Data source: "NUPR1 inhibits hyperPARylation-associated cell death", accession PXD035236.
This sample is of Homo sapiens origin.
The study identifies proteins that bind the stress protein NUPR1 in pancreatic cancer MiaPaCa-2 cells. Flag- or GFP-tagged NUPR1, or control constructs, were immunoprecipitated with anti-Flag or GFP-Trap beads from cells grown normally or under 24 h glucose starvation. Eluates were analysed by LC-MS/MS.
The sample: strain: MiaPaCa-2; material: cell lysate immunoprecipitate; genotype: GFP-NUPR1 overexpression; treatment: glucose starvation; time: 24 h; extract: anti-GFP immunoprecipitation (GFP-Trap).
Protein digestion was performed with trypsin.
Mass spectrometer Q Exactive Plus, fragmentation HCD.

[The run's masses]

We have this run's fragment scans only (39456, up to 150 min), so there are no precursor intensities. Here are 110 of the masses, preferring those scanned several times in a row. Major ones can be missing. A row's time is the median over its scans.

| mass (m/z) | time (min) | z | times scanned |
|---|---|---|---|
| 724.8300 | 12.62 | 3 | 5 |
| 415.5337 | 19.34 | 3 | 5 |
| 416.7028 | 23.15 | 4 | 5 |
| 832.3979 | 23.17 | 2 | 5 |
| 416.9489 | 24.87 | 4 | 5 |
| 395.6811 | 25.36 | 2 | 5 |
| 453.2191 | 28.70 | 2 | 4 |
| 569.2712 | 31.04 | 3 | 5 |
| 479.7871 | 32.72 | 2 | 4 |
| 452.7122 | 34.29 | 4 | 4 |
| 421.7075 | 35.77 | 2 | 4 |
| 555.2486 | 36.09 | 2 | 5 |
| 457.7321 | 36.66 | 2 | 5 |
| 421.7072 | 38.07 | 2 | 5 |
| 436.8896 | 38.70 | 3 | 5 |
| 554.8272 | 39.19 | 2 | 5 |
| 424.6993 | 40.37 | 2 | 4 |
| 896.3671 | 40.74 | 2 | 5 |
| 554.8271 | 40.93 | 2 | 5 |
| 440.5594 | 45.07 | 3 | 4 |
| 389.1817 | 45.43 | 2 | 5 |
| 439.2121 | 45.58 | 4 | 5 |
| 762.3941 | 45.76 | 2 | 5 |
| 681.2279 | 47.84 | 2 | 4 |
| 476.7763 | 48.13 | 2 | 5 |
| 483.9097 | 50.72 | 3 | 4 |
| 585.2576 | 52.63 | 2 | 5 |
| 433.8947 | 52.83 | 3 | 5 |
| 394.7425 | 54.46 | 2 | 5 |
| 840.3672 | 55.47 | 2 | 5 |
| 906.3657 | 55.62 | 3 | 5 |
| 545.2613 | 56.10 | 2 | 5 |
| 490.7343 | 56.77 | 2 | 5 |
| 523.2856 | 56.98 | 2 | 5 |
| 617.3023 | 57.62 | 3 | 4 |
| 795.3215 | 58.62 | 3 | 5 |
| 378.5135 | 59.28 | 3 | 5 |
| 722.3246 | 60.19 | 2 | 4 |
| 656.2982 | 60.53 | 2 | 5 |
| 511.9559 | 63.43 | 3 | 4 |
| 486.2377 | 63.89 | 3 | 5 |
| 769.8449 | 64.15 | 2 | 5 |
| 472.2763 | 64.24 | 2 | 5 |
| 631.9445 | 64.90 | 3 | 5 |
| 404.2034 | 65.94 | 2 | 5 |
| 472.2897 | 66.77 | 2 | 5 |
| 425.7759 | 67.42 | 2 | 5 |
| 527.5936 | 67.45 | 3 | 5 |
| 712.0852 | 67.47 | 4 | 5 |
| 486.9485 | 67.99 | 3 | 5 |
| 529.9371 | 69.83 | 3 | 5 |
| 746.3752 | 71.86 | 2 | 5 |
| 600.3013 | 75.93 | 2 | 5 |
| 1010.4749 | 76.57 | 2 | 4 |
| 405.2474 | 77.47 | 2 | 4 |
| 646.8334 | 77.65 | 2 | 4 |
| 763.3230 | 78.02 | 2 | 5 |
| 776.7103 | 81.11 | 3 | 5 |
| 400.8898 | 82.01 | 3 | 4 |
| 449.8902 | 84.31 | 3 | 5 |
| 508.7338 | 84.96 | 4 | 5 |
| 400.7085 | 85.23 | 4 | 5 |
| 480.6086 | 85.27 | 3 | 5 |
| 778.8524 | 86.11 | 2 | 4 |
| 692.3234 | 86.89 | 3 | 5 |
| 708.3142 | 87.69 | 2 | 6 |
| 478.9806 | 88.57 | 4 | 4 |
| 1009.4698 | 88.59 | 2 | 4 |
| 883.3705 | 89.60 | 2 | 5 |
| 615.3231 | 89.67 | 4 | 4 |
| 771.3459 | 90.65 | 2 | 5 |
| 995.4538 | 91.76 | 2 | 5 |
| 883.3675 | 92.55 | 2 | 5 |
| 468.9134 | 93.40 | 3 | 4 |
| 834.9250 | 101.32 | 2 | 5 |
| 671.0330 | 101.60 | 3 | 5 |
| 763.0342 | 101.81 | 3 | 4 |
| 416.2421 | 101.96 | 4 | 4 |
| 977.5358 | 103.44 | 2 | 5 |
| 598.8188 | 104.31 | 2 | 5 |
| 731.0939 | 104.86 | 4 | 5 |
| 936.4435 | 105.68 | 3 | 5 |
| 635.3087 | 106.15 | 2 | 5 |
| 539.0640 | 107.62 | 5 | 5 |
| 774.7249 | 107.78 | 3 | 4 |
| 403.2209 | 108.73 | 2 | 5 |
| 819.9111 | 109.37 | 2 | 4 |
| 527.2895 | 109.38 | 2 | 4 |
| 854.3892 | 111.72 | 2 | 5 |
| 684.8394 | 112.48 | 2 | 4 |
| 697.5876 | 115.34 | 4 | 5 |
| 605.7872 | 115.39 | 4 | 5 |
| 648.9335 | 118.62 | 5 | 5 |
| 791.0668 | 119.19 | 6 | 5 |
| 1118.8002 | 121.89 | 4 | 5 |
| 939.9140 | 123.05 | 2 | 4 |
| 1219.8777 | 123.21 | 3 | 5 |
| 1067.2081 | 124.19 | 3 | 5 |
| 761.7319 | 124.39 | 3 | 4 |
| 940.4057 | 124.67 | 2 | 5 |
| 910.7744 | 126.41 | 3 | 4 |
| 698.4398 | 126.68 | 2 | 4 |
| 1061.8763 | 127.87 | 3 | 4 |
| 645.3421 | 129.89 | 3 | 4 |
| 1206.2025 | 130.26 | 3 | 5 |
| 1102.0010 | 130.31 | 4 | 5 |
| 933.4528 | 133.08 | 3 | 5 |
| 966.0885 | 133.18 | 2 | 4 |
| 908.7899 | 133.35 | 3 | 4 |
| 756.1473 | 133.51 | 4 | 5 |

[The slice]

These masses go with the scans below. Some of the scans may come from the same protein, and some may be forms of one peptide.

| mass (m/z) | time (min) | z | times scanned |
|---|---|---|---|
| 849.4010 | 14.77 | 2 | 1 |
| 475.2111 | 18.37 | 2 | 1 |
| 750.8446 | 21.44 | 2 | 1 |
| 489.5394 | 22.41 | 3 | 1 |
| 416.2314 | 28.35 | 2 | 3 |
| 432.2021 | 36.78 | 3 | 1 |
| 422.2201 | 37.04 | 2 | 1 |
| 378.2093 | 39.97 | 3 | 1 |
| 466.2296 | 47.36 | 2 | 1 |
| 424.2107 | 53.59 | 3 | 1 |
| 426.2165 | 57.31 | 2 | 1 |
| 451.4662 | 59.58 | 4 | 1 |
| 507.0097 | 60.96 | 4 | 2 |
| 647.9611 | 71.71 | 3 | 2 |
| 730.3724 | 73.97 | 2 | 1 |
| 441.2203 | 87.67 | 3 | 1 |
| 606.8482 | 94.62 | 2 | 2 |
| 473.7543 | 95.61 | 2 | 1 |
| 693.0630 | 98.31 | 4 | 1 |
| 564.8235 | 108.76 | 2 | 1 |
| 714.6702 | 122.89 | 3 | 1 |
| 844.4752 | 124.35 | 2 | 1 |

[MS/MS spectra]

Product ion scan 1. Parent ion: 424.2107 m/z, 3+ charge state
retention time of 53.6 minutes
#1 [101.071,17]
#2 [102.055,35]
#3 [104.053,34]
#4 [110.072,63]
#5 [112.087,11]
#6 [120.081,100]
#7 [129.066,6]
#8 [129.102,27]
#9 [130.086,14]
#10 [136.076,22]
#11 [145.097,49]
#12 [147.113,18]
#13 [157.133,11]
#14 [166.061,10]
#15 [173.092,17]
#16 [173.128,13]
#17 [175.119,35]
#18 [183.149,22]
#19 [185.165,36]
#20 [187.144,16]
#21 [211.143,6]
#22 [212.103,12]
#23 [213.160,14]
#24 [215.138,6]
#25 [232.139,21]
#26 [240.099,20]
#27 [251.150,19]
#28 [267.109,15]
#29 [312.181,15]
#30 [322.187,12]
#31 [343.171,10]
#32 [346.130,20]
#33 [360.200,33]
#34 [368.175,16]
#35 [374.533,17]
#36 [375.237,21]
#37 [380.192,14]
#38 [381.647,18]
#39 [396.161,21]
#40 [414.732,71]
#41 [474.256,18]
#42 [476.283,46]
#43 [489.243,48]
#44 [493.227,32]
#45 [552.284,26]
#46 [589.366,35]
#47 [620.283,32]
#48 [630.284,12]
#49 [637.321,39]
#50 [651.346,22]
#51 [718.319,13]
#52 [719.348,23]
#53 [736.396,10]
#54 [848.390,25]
Explained peaks:
m/z 175.119: y1 +R
m/z 232.139: y2 +G
m/z 360.200: y3 +Q
m/z 489.243: y4 +E
m/z 620.283: y5 +M
m/z 719.348: y6 +V
m/z 848.390: y7 +E
m/z 493.227: y8++ +H
m/z 173.092: b2 +TA
m/z 552.284: b5 +IHE
m/z 651.346: b6 +V
m/z 343.171: y3-NH3
m/z 145.097: a2
m/z 322.187: AIH internal
m/z 380.192: IHE internal
m/z 101.071: imm(Q)
m/z 102.055: imm(E)
m/z 104.053: imm(M)
m/z 110.072: imm(H)
m/z 112.087: imm(R-NH3)
Rank 1: TAIHEVMEQGR (99%)
From: DNA replication licensing factor MCM3 (MCM3, P25205)

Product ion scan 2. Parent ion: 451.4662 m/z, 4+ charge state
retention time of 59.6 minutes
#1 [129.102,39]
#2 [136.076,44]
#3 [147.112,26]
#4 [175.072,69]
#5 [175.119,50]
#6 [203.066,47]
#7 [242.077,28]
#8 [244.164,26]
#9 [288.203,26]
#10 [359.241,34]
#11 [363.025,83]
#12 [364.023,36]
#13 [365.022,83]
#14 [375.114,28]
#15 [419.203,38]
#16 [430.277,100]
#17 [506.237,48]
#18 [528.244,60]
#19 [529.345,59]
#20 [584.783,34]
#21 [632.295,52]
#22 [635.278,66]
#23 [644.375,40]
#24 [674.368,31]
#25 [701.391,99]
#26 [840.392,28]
Explained peaks:
m/z 175.119: y1 +R
m/z 632.295: y5
m/z 840.392: y7 +AH
m/z 528.244: y9++ +SQ
m/z 584.783: y10++ +L
m/z 419.203: b3 +RFD
m/z 506.237: b4 +S
m/z 635.278: b5 +E
Rank 1: RFDSELSQAHEEAQR (99%)
From: Unconventional myosin-XVIIIa (MYO18A, Q92614)
Probably mixed in: DSGDVAALR, 2+, precursor 452.23. Ions: b2 203.066, y2 288.203, y3 359.241, b4 375.114, y4 430.277, y5 529.345, y7 701.391

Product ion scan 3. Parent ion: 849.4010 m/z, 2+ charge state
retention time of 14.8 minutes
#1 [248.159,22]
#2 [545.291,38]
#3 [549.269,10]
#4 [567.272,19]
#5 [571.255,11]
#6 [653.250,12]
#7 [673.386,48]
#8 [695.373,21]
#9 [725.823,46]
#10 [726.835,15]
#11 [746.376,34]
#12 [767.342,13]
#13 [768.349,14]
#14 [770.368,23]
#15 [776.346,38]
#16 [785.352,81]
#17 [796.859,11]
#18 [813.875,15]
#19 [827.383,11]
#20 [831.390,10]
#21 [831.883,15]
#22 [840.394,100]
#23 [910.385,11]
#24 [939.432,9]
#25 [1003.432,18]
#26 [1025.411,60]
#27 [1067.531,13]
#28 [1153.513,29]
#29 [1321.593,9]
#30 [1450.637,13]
Explained peaks:
m/z 248.159: y2 +TK
m/z 545.291: y5 +PAE
m/z 673.386: y6 +K
m/z 939.432: y8 +E[Cation:Na]D
m/z 1067.531: y9 +K
m/z 770.368: y13++
m/z 813.875: y14++ +S
m/z 910.385: b8
m/z 1025.411: b9 +D
m/z 1153.513: b10 +K
m/z 1321.593: b12 +PA
m/z 1450.637: b13 +E
m/z 725.823: b13++
m/z 776.346: b14++ +T
m/z 767.342: b14-H2O++
m/z 840.394: precursor-H2O++
Rank 1: ASSQQEKEDKPAETK + a sodium ion in place of a proton (+21.982 Da) (site open) (90%)
From: LIM domain and actin-binding protein 1 (LIMA1, Q9UHB6)

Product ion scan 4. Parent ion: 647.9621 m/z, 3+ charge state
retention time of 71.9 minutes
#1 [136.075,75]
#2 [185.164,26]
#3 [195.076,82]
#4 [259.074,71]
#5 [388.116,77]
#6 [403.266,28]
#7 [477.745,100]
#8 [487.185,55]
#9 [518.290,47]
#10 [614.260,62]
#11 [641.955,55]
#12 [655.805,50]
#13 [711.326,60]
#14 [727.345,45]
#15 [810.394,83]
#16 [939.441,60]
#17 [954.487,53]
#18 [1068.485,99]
Explained peaks:
m/z 403.266: y3 +KQK
m/z 518.290: y4 +D
m/z 810.394: y6 +YE
m/z 939.441: y7 +E
m/z 1068.485: y8 +E
m/z 655.805: y10++ +LE
m/z 711.326: y11-NH3++
m/z 259.074: b2-NH3
m/z 388.116: b3-NH3
m/z 487.185: b4-NH3
m/z 614.260: b5-H2O
m/z 727.345: b6-H2O
m/z 641.955: precursor-H2O+++
m/z 136.075: imm(Y)
Rank 1: QM[Oxidation]EVQLEEEYEDKQK (90%)
From: Unconventional myosin-XVIIIa (MYO18A, Q92614)

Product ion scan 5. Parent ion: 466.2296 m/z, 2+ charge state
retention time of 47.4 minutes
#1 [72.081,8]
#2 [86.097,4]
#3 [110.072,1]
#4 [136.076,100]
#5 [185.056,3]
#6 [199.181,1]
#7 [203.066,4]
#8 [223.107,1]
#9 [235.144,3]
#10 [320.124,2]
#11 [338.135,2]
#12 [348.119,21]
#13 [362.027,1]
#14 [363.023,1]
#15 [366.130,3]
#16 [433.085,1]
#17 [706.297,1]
Explained peaks: nothing assigned
Rank 1: [Carbamidomethyl]-FSPPSDPK (15%); else FSPPSD[Carbamidomethyl]PK (10%); else anything else (75%)
Too few site-determining ions to place the modification firmly.
From: Titin (TTN, Q8WZ42), if the peptide is right

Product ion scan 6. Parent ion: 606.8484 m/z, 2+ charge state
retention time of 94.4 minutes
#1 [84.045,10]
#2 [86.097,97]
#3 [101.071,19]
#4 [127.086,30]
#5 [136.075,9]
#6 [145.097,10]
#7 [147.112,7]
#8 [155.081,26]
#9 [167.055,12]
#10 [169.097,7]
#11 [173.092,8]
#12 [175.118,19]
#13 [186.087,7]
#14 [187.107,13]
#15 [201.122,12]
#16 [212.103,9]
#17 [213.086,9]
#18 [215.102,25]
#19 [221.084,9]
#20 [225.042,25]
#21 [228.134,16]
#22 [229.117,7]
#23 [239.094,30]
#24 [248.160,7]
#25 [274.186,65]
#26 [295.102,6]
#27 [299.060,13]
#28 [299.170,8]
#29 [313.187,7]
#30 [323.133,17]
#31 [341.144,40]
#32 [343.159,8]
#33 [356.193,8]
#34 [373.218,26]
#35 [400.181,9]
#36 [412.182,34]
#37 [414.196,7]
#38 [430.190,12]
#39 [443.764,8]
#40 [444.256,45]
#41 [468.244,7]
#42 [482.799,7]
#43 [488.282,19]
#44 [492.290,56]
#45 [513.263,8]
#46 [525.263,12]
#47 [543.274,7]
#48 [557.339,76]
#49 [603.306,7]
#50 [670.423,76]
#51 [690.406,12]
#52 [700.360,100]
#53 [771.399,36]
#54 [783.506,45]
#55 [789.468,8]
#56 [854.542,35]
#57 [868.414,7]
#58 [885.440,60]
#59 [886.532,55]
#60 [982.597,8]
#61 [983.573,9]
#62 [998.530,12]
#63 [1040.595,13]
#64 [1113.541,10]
Explained peaks:
m/z 175.118: y1 +R
m/z 373.218: y3 +PT
m/z 444.256: y4 +A
m/z 557.339: y5 +L
m/z 670.423: y6 +I
m/z 783.506: y7 +L
m/z 854.542: y8 +A
m/z 982.597: y9 +Q
m/z 430.190: b4
m/z 543.274: b5 +L
m/z 356.193: y3-NH3
m/z 482.799: y9-H2O++
m/z 213.086: b2-H2O
m/z 341.144: b3-H2O
m/z 412.182: b4-H2O
m/z 525.263: b5-H2O
m/z 313.187: QAL internal
m/z 84.045: imm(E-H2O)
m/z 86.097: imm(L/I)
m/z 101.071: imm(Q)
Rank 1: ETQALILAPTR (99%)
From: Eukaryotic initiation factor 4A-III (EIF4A3, P38919)

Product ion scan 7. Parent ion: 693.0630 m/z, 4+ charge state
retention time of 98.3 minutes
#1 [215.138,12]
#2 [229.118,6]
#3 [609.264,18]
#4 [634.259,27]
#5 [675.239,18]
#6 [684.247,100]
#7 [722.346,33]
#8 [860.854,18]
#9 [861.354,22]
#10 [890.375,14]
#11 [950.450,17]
Explained peaks:
m/z 634.259: y5
m/z 890.375: y8 +ANA
m/z 860.854: y15++
m/z 229.118: b2 +LD
m/z 609.264: b6
m/z 722.346: b7 +I
m/z 950.450: b9 +LD
m/z 861.354: y15++ iso1
Rank 1: LDHDGAILDVDEDDVEKANAPSC[Carbamidomethyl]DR (90%)
From: Unconventional myosin-XVIIIa (MYO18A, Q92614)

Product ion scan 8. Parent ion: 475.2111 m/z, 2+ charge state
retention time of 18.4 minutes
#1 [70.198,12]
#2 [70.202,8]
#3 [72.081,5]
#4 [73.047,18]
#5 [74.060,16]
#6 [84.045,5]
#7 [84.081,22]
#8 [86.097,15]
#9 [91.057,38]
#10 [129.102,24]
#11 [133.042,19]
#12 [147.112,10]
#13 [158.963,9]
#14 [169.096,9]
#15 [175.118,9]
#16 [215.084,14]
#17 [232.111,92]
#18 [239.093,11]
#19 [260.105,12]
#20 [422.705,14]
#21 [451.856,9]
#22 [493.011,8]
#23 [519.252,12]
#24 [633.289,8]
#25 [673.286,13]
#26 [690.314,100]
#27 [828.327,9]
Explained peaks:
m/z 175.118: y1 +R
m/z 519.252: y4 +SQE
m/z 633.289: y5 +N
m/z 690.314: y6 +G
m/z 260.105: b2 +C[Carbamidomethyl]V
m/z 673.286: y6-NH3
m/z 133.042: a1
m/z 232.111: a2
m/z 72.081: imm(V)
m/z 84.045: imm(E-H2O)
Rank 1: C[Carbamidomethyl]VGNSQER (99%)
From: Melanotransferrin (MELTF, P08582)

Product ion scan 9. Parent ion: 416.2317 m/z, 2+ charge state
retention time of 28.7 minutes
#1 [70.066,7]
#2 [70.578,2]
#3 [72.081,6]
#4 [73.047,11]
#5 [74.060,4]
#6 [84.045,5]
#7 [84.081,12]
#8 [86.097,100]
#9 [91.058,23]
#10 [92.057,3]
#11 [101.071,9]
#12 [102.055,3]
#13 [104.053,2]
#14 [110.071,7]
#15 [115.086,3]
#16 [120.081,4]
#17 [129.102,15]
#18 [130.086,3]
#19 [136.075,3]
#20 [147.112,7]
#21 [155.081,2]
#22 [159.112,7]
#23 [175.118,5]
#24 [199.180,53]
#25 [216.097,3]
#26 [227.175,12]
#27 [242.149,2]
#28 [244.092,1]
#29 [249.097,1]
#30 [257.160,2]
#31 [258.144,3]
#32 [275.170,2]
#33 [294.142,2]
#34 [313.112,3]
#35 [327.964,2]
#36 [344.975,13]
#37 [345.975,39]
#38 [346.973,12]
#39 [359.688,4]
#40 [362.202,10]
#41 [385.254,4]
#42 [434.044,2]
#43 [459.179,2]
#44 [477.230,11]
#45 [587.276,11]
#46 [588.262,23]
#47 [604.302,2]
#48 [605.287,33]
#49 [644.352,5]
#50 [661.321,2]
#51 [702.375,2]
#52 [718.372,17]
Explained peaks:
m/z 147.112: y1 +K
m/z 275.170: y2 +Q
m/z 362.202: y3 +S
m/z 477.230: y4 +D
m/z 605.287: y5 +Q
m/z 718.372: y6 +L
m/z 359.688: y6++
m/z 227.175: b2 +LL
m/z 129.102: y1-H2O
m/z 130.086: y1-NH3
m/z 257.160: y2-H2O
m/z 258.144: y2-NH3
m/z 587.276: y5-H2O
m/z 588.262: y5-NH3
m/z 294.142: y5-H2O++
m/z 199.180: a2
m/z 216.097: SQ internal
m/z 242.149: LQ internal
m/z 244.092: QD internal
m/z 459.179: QDSQ internal
m/z 84.045: imm(Q-NH3)
m/z 84.081: imm(K-NH3)
m/z 86.097: imm(L/I)
m/z 101.071: imm(Q)
Rank 1: LLQDSQK (99%)
From: Unconventional myosin-XVIIIa (MYO18A, Q92614)

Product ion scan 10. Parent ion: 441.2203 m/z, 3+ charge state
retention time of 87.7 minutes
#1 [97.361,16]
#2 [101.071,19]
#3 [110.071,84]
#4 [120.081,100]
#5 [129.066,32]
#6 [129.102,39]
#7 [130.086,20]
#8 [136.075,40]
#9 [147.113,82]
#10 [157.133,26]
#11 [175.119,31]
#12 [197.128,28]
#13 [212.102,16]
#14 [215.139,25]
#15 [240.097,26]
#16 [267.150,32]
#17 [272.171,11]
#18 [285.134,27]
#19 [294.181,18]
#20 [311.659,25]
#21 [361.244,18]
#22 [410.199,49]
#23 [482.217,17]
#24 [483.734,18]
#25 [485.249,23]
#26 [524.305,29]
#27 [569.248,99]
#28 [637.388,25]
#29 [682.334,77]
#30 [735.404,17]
Explained peaks:
m/z 175.119: y1 +R
m/z 482.217: y3 +C[Carbamidomethyl]F
m/z 569.248: y4 +S
m/z 682.334: y5 +I
m/z 410.199: y6++ +H
m/z 483.734: y7++ +F
m/z 240.097: b2-NH3
m/z 485.249: b4-H2O
m/z 311.659: b5-H2O++
m/z 101.071: a1
m/z 285.134: FH internal
m/z 110.071: imm(H)
m/z 120.081: imm(F)
Rank 1: QQVFHISC[Carbamidomethyl]FR (99%)
From: LIM domain and actin-binding protein 1 (LIMA1, Q9UHB6)

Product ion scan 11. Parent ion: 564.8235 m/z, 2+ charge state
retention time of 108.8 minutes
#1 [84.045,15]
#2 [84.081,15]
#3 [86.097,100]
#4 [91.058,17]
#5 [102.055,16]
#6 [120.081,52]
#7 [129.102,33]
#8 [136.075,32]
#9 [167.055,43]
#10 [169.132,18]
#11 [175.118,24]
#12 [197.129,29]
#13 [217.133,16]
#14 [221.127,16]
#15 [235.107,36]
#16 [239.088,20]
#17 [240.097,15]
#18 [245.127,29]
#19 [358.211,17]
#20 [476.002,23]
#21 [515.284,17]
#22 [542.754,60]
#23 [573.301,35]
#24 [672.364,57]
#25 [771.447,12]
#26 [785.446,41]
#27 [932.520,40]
Explained peaks:
m/z 175.118: y1 +R
m/z 573.301: y5
m/z 672.364: y6 +V
m/z 785.446: y7 +L
m/z 932.520: y8 +F
m/z 515.284: y9++ +P
m/z 197.129: b2 +VP
m/z 169.132: a2
m/z 217.133: PF-CO internal
m/z 245.127: PF internal
m/z 358.211: PFL internal
m/z 84.045: imm(E-H2O)
m/z 86.097: imm(L/I)
m/z 102.055: imm(E)
m/z 120.081: imm(F)
Rank 1: VPFLVAETPR (99%)
From: 5'-AMP-activated protein kinase catalytic subunit alpha-1 (PRKAA1, Q13131)

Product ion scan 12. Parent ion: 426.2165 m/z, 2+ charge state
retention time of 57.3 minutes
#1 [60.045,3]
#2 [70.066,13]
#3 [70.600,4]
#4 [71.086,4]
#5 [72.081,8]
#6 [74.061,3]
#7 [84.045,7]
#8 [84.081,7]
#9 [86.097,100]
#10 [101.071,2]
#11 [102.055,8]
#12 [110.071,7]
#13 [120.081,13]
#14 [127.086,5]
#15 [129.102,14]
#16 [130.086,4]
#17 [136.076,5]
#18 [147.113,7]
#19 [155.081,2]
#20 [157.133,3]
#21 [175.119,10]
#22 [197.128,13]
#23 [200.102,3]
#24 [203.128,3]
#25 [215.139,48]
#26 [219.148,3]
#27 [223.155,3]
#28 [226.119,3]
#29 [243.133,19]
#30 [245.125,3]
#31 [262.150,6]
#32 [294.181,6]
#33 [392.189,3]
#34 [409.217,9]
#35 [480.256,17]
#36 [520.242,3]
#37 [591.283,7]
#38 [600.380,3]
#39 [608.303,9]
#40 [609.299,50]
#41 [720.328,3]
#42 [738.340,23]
Explained peaks:
m/z 175.119: y1 +R
m/z 262.150: y2 +S
m/z 409.217: y3 +F
m/z 480.256: y4 +A
m/z 609.299: y5 +E
m/z 738.340: y6 +E
m/z 243.133: b2 +LE
m/z 245.125: y2-NH3
m/z 392.189: y3-NH3
m/z 591.283: y5-H2O
m/z 720.328: y6-H2O
m/z 215.139: a2
m/z 60.045: imm(S)
m/z 84.045: imm(E-H2O)
m/z 86.097: imm(L/I)
m/z 102.055: imm(E)
m/z 120.081: imm(F)
Rank 1: LEEAFSR (99%)
From: Leucine zipper protein 1 (LUZP1, Q86V48)

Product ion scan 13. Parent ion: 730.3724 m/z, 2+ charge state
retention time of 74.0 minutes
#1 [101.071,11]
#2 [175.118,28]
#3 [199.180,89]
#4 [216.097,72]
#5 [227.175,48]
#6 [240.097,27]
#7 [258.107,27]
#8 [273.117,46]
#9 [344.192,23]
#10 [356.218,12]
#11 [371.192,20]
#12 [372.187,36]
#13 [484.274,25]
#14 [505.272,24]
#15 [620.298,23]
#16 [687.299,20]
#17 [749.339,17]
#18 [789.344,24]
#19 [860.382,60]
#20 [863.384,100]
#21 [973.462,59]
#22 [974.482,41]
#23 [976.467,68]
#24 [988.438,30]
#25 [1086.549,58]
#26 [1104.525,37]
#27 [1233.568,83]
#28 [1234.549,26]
Explained peaks:
m/z 175.118: y1 +R
m/z 505.272: y5
m/z 620.298: y6 +D
m/z 749.339: y7 +E
m/z 863.384: y8 +N
m/z 976.467: y9 +I
m/z 1104.525: y10 +Q
m/z 1233.568: y11 +E
m/z 227.175: b2 +II
m/z 356.218: b3 +E
m/z 484.274: b4 +Q
m/z 199.180: a2
m/z 240.097: EQ-H2O internal
m/z 258.107: EQ internal
m/z 371.192: IEQ internal
m/z 101.071: imm(Q)
Rank 1: IIEQINEDTGTAR (99%)
From: E3 ubiquitin-protein ligase TRIP12 (TRIP12, Q14669)

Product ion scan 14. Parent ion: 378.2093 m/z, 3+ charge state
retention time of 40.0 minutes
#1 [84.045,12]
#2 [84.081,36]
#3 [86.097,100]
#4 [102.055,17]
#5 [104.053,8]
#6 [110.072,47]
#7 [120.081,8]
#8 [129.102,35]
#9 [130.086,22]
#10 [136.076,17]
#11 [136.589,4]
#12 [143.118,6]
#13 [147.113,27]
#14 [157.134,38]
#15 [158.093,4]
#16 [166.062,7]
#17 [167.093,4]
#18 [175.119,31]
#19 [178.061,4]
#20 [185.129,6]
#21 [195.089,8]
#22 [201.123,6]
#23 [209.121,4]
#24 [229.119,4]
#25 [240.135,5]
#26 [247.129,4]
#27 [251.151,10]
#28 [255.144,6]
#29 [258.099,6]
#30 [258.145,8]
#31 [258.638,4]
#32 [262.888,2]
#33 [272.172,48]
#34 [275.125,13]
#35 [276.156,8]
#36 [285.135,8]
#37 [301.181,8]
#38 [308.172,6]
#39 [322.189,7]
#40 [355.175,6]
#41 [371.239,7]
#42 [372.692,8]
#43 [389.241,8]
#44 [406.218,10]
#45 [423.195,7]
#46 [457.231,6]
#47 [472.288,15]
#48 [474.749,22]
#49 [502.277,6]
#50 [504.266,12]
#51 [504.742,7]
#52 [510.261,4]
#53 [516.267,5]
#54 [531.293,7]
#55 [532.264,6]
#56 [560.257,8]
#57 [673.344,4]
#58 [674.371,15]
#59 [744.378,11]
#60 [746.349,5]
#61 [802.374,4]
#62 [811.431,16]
Explained peaks:
m/z 147.113: y1 +K
m/z 276.156: y2 +E
m/z 389.241: y3 +L
m/z 504.266: y4 +D
m/z 674.371: y6 +GI
m/z 811.431: y7 +H
m/z 406.218: y7++
m/z 474.749: y8++ +H
m/z 531.293: y9++ +L
m/z 185.129: b2 +AL
m/z 322.189: b3 +H
m/z 516.267: b5 +HG
m/z 258.638: b5++
m/z 744.378: b7 +ID
m/z 372.692: b7++
m/z 129.102: y1-H2O
m/z 130.086: y1-NH3
m/z 258.145: y2-H2O
m/z 157.134: a2
m/z 167.093: HG-CO internal
m/z 195.089: HG internal
m/z 201.123: ID-CO internal
m/z 229.119: ID internal
m/z 247.129: HH-CO internal
m/z 251.151: LH internal
m/z 275.125: HH internal
m/z 308.172: HGI internal
m/z 84.045: imm(E-H2O)
m/z 84.081: imm(K-NH3)
m/z 86.097: imm(L/I)
m/z 102.055: imm(E)
m/z 110.072: imm(H)
Rank 1: ALHHGIDLEK (99%)
From: Aspartate--tRNA ligase, cytoplasmic (DARS1, P14868)

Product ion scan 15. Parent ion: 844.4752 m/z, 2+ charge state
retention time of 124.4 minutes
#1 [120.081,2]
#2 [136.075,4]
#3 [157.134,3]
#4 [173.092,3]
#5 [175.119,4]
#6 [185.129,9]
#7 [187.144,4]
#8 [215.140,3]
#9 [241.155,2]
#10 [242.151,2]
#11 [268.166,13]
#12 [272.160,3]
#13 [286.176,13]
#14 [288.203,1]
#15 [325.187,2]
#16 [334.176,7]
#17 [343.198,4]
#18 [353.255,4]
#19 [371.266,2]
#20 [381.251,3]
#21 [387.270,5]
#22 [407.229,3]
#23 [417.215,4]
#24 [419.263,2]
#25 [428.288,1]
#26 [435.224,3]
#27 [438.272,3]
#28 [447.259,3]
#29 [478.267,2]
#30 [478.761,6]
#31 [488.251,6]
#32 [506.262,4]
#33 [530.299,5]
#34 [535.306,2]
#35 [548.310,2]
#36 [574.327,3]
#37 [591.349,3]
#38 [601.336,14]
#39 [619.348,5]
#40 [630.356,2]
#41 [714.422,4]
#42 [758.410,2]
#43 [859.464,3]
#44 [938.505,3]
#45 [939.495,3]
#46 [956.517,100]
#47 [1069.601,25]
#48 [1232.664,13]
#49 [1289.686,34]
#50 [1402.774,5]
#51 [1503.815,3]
Explained peaks:
m/z 175.119: y1 +R
m/z 288.203: y2 +L
m/z 387.270: y3 +V
m/z 630.356: y5 +QD
m/z 758.410: y6 +Q
m/z 859.464: y7 +T
m/z 956.517: y8 +P
m/z 478.761: y8++
m/z 1069.601: y9 +L
m/z 535.306: y9++
m/z 1232.664: y10 +Y
m/z 1289.686: y11 +G
m/z 1402.774: y12 +L
m/z 1503.815: y13 +T
m/z 185.129: b2 +IA
m/z 286.176: b3 +T
m/z 619.348: b6 +LGY
m/z 938.505: y8-H2O
m/z 939.495: y8-NH3
m/z 268.166: b3-H2O
m/z 381.251: b4-H2O
m/z 438.272: b5-H2O
m/z 601.336: b6-H2O
m/z 714.422: b7-H2O
m/z 157.134: a2
m/z 591.349: a6
m/z 173.092: AT internal
m/z 187.144: TL-CO internal
m/z 215.140: TL internal
m/z 272.160: TLG internal
m/z 334.176: LGY internal
m/z 343.198: ATLG internal
m/z 435.224: TLGY internal
m/z 447.259: LGYL internal
m/z 136.075: imm(Y)
Rank 1: IATLGYLPTQQDVLR (99%)
From: Guanine nucleotide-binding protein subunit alpha-11 (GNA11, P29992)

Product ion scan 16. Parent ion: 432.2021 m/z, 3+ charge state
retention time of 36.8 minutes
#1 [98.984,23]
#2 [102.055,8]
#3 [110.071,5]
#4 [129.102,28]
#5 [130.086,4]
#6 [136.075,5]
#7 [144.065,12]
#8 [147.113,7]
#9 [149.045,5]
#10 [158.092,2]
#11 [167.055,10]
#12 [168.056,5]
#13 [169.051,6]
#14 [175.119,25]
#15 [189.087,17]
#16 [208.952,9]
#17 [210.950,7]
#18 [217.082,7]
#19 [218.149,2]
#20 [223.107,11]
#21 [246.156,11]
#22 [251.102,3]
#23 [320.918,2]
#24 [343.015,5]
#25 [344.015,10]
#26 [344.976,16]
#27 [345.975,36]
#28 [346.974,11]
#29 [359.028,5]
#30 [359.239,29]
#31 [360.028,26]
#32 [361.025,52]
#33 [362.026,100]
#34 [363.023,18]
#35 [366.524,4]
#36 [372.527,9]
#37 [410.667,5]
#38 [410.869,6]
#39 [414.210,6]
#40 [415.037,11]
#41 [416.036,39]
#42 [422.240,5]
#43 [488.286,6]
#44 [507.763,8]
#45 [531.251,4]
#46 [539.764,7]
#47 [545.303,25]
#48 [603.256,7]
Explained peaks:
m/z 175.119: y1 +R
m/z 246.156: y2 +A
m/z 359.239: y3 +L
m/z 488.286: y4 +E
m/z 545.303: y5 +G
m/z 539.764: y9++
m/z 217.082: b2 +DT
m/z 603.256: b5 +KEE
m/z 158.092: y1-NH3
m/z 507.763: y9-CH4SO++
m/z 531.251: y9-NH3++
m/z 189.087: a2
m/z 410.869: precursor-CH4SO+++
m/z 102.055: imm(E)
Rank 1: DTKEEM[Oxidation]GELAR (99%)
From: Unconventional myosin-XVIIIa (MYO18A, Q92614)

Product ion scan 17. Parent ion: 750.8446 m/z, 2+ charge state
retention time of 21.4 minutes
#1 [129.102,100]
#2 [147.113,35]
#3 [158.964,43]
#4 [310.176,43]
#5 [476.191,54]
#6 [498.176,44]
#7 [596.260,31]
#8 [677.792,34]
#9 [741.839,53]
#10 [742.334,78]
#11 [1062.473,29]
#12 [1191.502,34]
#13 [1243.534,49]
Explained peaks:
m/z 147.113: y1 +K
m/z 310.176: y2 +Y
m/z 1243.534: y10
m/z 1062.473: b9
m/z 1191.502: b10 +E
m/z 596.260: b10++
m/z 677.792: b11++ +Y
m/z 129.102: y1-H2O
m/z 741.839: precursor-H2O++
m/z 742.334: precursor-NH3++
Rank 1: KESETSREDEYK (90%)
From: Protein phosphatase 1 regulatory subunit 12A (PPP1R12A, O14974)

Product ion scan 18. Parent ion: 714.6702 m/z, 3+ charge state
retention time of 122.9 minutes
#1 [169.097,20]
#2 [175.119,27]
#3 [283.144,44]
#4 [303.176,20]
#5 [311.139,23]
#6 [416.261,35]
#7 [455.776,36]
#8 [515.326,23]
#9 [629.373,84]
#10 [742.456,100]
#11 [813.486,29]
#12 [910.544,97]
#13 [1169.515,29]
Explained peaks:
m/z 175.119: y1 +R
m/z 303.176: y2 +Q
m/z 416.261: y3 +L
m/z 515.326: y4 +V
m/z 629.373: y5 +N
m/z 742.456: y6 +L
m/z 813.486: y7 +A
m/z 910.544: y8 +P
m/z 455.776: y8++
m/z 311.139: b2 +YF
m/z 283.144: a2
m/z 169.097: PA internal
Rank 1: YFSSENMDGSNPALNVLQR (99%)
From: E3 ubiquitin-protein ligase TRIP12 (TRIP12, Q14669)

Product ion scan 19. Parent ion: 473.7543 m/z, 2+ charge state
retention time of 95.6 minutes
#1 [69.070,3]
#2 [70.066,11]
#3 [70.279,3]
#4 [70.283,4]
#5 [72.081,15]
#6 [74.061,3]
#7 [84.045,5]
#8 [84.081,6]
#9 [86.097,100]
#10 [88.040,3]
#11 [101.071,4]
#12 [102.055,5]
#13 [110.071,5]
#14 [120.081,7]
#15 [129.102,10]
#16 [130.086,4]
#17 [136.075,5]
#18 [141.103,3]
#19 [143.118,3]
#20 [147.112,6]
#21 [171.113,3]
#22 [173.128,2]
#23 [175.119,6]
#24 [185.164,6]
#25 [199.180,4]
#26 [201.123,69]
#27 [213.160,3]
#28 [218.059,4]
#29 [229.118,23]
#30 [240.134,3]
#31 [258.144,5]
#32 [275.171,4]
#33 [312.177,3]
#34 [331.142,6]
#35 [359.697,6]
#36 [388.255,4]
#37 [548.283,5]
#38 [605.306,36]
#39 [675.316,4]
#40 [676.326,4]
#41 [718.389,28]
Explained peaks:
m/z 147.112: y1 +K
m/z 275.171: y2 +Q
m/z 388.255: y3 +L
m/z 548.283: y4 +C[Carbamidomethyl]
m/z 605.306: y5 +G
m/z 718.389: y6 +I
m/z 359.697: y6++
m/z 229.118: b2 +DL
m/z 129.102: y1-H2O
m/z 130.086: y1-NH3
m/z 258.144: y2-NH3
m/z 88.040: a1
m/z 201.123: a2
m/z 143.118: IG-CO internal
m/z 171.113: IG internal
m/z 218.059: GC[Carbamidomethyl] internal
m/z 331.142: IGC[Carbamidomethyl] internal
m/z 84.045: imm(Q-NH3)
m/z 84.081: imm(K-NH3)
m/z 86.097: imm(L/I)
m/z 101.071: imm(Q)
Rank 1: DLIGC[Carbamidomethyl]LQK (99%)
From: Nucleolar complex protein 2 homolog (NOC2L, Q9Y3T9)

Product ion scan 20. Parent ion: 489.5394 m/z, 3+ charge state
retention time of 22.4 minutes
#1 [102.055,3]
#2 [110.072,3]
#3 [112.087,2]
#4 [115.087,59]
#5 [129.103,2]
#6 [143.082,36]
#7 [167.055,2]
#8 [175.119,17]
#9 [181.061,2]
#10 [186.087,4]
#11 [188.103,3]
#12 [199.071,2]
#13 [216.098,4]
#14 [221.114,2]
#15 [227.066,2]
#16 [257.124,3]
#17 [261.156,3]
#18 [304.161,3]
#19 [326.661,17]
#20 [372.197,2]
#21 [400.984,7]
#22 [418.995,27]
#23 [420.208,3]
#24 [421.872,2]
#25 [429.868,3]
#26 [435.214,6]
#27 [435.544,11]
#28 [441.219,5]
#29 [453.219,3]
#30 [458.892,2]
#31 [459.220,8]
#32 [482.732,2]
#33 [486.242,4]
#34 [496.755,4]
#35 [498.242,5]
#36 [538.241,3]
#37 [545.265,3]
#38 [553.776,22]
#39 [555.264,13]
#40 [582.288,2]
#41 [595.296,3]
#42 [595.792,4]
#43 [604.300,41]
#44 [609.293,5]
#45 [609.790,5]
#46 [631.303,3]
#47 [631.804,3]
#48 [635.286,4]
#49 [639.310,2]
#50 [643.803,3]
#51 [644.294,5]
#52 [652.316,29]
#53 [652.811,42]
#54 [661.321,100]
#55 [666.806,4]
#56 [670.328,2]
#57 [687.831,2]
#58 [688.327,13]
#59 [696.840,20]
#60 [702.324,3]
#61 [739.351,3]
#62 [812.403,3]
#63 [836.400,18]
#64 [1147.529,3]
Explained peaks:
m/z 261.156: y3 +GGK
m/z 635.286: y6 +DC[Carbamidomethyl]V
m/z 482.732: y9++ +SNK
m/z 129.103: y1-H2O
m/z 538.241: y10-H2O++
m/z 227.066: b2-H2O
m/z 102.055: a1
Rank 1: EDEESNKDC[Carbamidomethyl]VGGK (90%)
From: E3 ubiquitin-protein ligase TRIP12 (TRIP12, Q14669)

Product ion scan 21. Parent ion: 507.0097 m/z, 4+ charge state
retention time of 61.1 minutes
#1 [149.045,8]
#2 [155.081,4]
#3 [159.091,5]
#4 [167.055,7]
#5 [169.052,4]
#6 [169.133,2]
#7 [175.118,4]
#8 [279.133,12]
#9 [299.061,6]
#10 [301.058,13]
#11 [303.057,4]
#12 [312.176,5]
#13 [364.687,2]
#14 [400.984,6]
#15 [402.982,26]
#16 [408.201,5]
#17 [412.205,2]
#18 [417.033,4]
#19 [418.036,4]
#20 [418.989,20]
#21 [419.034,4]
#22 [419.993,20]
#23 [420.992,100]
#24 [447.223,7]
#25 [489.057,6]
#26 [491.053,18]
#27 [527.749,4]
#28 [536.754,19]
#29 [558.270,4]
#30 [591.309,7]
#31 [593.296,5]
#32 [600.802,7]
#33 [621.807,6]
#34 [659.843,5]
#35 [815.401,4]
Explained peaks:
m/z 175.118: y1 +R
m/z 591.309: y5
m/z 364.687: y6++ +H
m/z 815.401: y7 +S
m/z 408.201: y7++
m/z 536.754: y10++ +GAE
m/z 593.296: y11++ +L
m/z 621.807: y12++ +G
m/z 447.223: y13+++ +P
m/z 527.749: y10-H2O++
m/z 412.205: b7-NH3++
m/z 159.091: imm(W)
Rank 1: KKWENPGLGAESHTDSLR (90%)
From: LIM domain and actin-binding protein 1 (LIMA1, Q9UHB6)

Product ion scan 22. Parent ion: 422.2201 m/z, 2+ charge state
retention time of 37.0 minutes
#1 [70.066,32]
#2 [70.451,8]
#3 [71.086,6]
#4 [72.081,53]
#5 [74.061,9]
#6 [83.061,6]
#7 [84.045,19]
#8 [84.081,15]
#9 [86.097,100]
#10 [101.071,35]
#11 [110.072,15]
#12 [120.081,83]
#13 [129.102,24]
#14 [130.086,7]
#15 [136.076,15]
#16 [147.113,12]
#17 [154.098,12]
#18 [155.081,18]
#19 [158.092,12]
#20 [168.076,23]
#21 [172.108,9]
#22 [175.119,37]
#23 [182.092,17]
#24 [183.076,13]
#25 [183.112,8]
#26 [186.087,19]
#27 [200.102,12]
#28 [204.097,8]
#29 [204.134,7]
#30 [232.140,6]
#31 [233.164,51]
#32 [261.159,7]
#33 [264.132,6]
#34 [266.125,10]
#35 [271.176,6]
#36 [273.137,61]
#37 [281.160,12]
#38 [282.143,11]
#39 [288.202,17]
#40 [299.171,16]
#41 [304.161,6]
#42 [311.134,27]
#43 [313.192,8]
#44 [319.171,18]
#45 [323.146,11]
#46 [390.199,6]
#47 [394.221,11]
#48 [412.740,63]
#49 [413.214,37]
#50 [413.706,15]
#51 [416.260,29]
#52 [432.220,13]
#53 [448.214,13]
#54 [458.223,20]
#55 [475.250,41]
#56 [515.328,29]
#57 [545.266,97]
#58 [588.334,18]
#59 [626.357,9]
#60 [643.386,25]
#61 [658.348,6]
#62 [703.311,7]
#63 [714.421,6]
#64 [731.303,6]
Explained peaks:
m/z 175.119: y1 +R
m/z 232.140: y2 +G
m/z 319.171: y3 +S
m/z 448.214: y4 +E
m/z 545.266: y5 +P
m/z 273.137: y5++
m/z 658.348: y6 +L
m/z 186.087: b2 +QG
m/z 299.171: b3 +L
m/z 264.132: y5-H2O++
m/z 168.076: b2-H2O
m/z 281.160: b3-H2O
m/z 282.143: b3-NH3
m/z 101.071: a1
m/z 158.092: a2
m/z 271.176: a3
m/z 413.214: precursor-H2O++
m/z 413.706: precursor-NH3++
m/z 70.066: imm(P)
m/z 84.045: imm(E-H2O)
m/z 86.097: imm(L/I)
Rank 1: QGLPESGR (99%)
From: Leucine zipper protein 1 (LUZP1, Q86V48)
Probably mixed in: QAQVQIR, 2+, precursor 421.75. Ions: b2 200.102, y2 288.202, y3 416.260, y4 515.328, y5 643.386, y6 714.421

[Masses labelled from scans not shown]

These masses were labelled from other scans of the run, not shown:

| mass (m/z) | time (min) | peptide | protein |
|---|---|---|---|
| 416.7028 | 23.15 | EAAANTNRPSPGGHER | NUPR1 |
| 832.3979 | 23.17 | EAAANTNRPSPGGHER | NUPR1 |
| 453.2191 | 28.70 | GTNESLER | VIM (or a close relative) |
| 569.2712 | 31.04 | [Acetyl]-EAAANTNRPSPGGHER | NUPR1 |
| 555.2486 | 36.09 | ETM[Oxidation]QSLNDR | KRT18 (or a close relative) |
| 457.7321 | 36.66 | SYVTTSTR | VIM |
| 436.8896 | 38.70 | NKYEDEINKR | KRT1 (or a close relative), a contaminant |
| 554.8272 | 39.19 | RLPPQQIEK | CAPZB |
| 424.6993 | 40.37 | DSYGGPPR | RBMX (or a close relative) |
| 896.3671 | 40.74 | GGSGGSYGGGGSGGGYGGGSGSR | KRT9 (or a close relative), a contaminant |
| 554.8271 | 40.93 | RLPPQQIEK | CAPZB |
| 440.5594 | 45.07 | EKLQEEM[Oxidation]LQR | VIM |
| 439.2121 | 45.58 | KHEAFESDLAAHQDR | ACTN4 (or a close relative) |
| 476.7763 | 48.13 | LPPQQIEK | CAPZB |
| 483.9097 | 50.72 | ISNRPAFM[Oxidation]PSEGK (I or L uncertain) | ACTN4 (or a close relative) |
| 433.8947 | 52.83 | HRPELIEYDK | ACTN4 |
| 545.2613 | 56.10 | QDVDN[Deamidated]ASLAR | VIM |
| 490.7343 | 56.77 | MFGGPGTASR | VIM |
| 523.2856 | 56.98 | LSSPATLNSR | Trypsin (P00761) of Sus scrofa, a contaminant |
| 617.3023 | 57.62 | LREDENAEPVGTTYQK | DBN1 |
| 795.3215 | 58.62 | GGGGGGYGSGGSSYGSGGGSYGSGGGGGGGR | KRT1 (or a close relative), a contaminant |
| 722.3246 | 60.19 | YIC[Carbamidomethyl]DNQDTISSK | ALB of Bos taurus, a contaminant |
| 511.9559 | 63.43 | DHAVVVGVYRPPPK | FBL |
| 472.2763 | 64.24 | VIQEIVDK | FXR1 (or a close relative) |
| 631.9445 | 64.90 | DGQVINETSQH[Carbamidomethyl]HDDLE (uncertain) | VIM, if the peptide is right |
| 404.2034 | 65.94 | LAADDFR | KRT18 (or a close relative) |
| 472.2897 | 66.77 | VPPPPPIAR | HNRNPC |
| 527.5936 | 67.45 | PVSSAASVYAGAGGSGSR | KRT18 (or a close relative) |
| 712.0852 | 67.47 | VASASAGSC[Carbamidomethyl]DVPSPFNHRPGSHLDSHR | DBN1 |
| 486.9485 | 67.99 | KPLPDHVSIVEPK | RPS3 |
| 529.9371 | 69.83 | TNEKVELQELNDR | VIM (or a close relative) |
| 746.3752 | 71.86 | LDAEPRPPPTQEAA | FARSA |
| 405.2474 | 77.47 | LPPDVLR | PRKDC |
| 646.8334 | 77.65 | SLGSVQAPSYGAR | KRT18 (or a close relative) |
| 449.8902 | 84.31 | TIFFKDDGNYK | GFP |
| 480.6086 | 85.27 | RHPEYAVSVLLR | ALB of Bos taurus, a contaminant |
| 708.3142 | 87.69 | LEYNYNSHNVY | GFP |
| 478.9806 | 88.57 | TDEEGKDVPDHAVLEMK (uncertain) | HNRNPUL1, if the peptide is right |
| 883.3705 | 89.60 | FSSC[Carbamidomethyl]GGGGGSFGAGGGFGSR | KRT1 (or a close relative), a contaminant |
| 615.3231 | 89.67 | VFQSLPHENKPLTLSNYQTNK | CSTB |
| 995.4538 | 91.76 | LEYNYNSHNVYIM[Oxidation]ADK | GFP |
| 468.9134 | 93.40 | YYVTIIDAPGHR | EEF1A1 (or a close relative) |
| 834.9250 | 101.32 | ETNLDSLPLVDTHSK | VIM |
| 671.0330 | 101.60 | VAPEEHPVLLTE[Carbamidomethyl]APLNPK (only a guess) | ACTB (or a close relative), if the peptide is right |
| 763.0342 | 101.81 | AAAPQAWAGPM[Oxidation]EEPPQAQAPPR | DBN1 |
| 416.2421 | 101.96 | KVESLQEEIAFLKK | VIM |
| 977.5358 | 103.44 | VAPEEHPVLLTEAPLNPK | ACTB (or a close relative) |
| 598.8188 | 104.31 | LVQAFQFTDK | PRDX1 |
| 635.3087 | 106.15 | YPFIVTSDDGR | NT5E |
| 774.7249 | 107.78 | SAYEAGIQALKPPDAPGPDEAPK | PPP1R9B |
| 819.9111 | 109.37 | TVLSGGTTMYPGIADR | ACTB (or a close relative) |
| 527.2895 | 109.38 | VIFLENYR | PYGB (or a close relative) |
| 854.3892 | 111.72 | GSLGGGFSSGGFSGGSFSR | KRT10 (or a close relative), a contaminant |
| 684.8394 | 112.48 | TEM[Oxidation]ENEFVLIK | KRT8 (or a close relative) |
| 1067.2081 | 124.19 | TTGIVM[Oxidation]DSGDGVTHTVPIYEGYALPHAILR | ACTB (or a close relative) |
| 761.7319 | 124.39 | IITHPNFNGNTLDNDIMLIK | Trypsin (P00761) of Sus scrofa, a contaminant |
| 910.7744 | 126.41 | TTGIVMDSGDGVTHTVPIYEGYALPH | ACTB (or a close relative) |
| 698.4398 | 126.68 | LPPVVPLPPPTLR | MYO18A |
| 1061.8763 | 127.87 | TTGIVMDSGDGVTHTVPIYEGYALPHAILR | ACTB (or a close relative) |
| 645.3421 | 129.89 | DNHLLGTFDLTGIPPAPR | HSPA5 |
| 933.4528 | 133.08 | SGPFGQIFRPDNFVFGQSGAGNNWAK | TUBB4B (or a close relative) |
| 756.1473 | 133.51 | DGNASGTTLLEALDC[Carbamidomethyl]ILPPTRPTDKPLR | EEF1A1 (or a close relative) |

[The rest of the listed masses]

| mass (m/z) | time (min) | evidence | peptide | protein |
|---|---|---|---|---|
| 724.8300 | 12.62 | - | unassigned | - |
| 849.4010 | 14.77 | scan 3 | ASSQQEKEDKPAETK with a sodium ion in place of a proton (+21.982 Da) (unlocalised) | LIMA1 |
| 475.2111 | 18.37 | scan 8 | C[Carbamidomethyl]VGNSQER | MELTF |
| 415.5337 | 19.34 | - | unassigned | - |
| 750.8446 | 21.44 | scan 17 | KESETSREDEYK | PPP1R12A |
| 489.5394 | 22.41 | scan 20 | EDEESNKDC[Carbamidomethyl]VGGK | TRIP12 |
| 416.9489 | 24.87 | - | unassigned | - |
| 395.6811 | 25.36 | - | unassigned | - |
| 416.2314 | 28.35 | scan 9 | LLQDSQK | MYO18A |
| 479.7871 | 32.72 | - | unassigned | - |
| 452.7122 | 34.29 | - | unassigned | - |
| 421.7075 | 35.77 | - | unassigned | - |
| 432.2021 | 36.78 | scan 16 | DTKEEM[Oxidation]GELAR | MYO18A |
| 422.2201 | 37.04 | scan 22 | QGLPESGR | LUZP1 |
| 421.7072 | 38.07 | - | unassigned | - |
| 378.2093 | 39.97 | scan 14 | ALHHGIDLEK | DARS1 |
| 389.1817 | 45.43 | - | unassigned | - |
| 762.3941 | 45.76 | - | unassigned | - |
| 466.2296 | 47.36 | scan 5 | [Carbamidomethyl]-FSPPSDPK (only a guess) | TTN, if the peptide is right |
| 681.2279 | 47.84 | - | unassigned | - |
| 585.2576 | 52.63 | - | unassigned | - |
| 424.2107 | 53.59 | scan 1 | TAIHEVMEQGR | MCM3 |
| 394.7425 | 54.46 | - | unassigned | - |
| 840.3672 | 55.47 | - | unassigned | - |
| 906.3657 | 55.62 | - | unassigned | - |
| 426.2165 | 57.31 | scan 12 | LEEAFSR | LUZP1 |
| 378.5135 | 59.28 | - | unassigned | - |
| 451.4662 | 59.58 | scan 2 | RFDSELSQAHEEAQR | MYO18A |
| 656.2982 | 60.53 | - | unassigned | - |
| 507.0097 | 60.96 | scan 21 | KKWENPGLGAESHTDSLR | LIMA1 |
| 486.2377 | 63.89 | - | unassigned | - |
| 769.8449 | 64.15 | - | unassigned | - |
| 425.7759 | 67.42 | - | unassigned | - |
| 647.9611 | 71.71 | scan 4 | QM[Oxidation]EVQLEEEYEDKQK | MYO18A |
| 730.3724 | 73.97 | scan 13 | IIEQINEDTGTAR | TRIP12 |
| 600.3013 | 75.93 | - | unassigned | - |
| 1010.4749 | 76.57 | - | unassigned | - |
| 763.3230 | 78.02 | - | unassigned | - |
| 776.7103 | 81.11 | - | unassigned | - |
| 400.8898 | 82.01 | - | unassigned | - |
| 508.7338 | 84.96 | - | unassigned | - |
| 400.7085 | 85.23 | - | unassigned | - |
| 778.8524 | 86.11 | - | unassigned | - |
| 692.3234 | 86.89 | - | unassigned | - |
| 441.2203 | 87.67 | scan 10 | QQVFHISC[Carbamidomethyl]FR | LIMA1 |
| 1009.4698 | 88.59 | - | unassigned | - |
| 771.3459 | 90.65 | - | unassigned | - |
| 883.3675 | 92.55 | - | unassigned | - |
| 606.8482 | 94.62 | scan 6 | ETQALILAPTR | EIF4A3 |
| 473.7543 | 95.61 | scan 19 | DLIGC[Carbamidomethyl]LQK | NOC2L |
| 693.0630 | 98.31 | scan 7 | LDHDGAILDVDEDDVEKANAPSC[Carbamidomethyl]DR | MYO18A |
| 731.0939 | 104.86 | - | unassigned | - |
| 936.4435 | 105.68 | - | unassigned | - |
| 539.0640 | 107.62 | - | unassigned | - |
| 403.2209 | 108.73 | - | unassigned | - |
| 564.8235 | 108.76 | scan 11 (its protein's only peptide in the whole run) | VPFLVAETPR | PRKAA1 (rests on one peptide) |
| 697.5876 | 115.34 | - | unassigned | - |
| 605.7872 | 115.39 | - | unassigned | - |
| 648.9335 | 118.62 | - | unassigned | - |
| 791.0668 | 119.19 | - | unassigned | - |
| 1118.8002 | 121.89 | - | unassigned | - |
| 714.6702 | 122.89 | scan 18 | YFSSENMDGSNPALNVLQR | TRIP12 |
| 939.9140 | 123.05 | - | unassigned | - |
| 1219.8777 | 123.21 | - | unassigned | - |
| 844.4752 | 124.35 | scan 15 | IATLGYLPTQQDVLR | GNA11 |
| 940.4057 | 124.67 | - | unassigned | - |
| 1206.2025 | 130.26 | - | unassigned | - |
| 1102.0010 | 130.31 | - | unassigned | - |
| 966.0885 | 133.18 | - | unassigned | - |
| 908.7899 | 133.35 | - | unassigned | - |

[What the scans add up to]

- Scans 2, 4, 7, 9 and 16: 5 peptides of Unconventional myosin-XVIIIa (MYO18A, Q92614). These scans cover residues 382-406, 961-967, 1462-1476, 1610-1624 and 1882-1892 of its 2054 residues.
- Scans 3, 10 and 21: 3 peptides of LIM domain and actin-binding protein 1 (LIMA1, Q9UHB6). These scans cover residues 74-91, 407-416 and 512-526 of its 759 residues.
- Scans 12 and 22: 2 peptides of Leucine zipper protein 1 (LUZP1, Q86V48). These scans cover residues 123-129 and 1052-1059 of its 1076 residues.
- Scans 13, 18 and 20: 3 peptides of E3 ubiquitin-protein ligase TRIP12 (TRIP12, Q14669). These scans cover residues 782-794, 1104-1122 and 1403-1415 of its 1992 residues.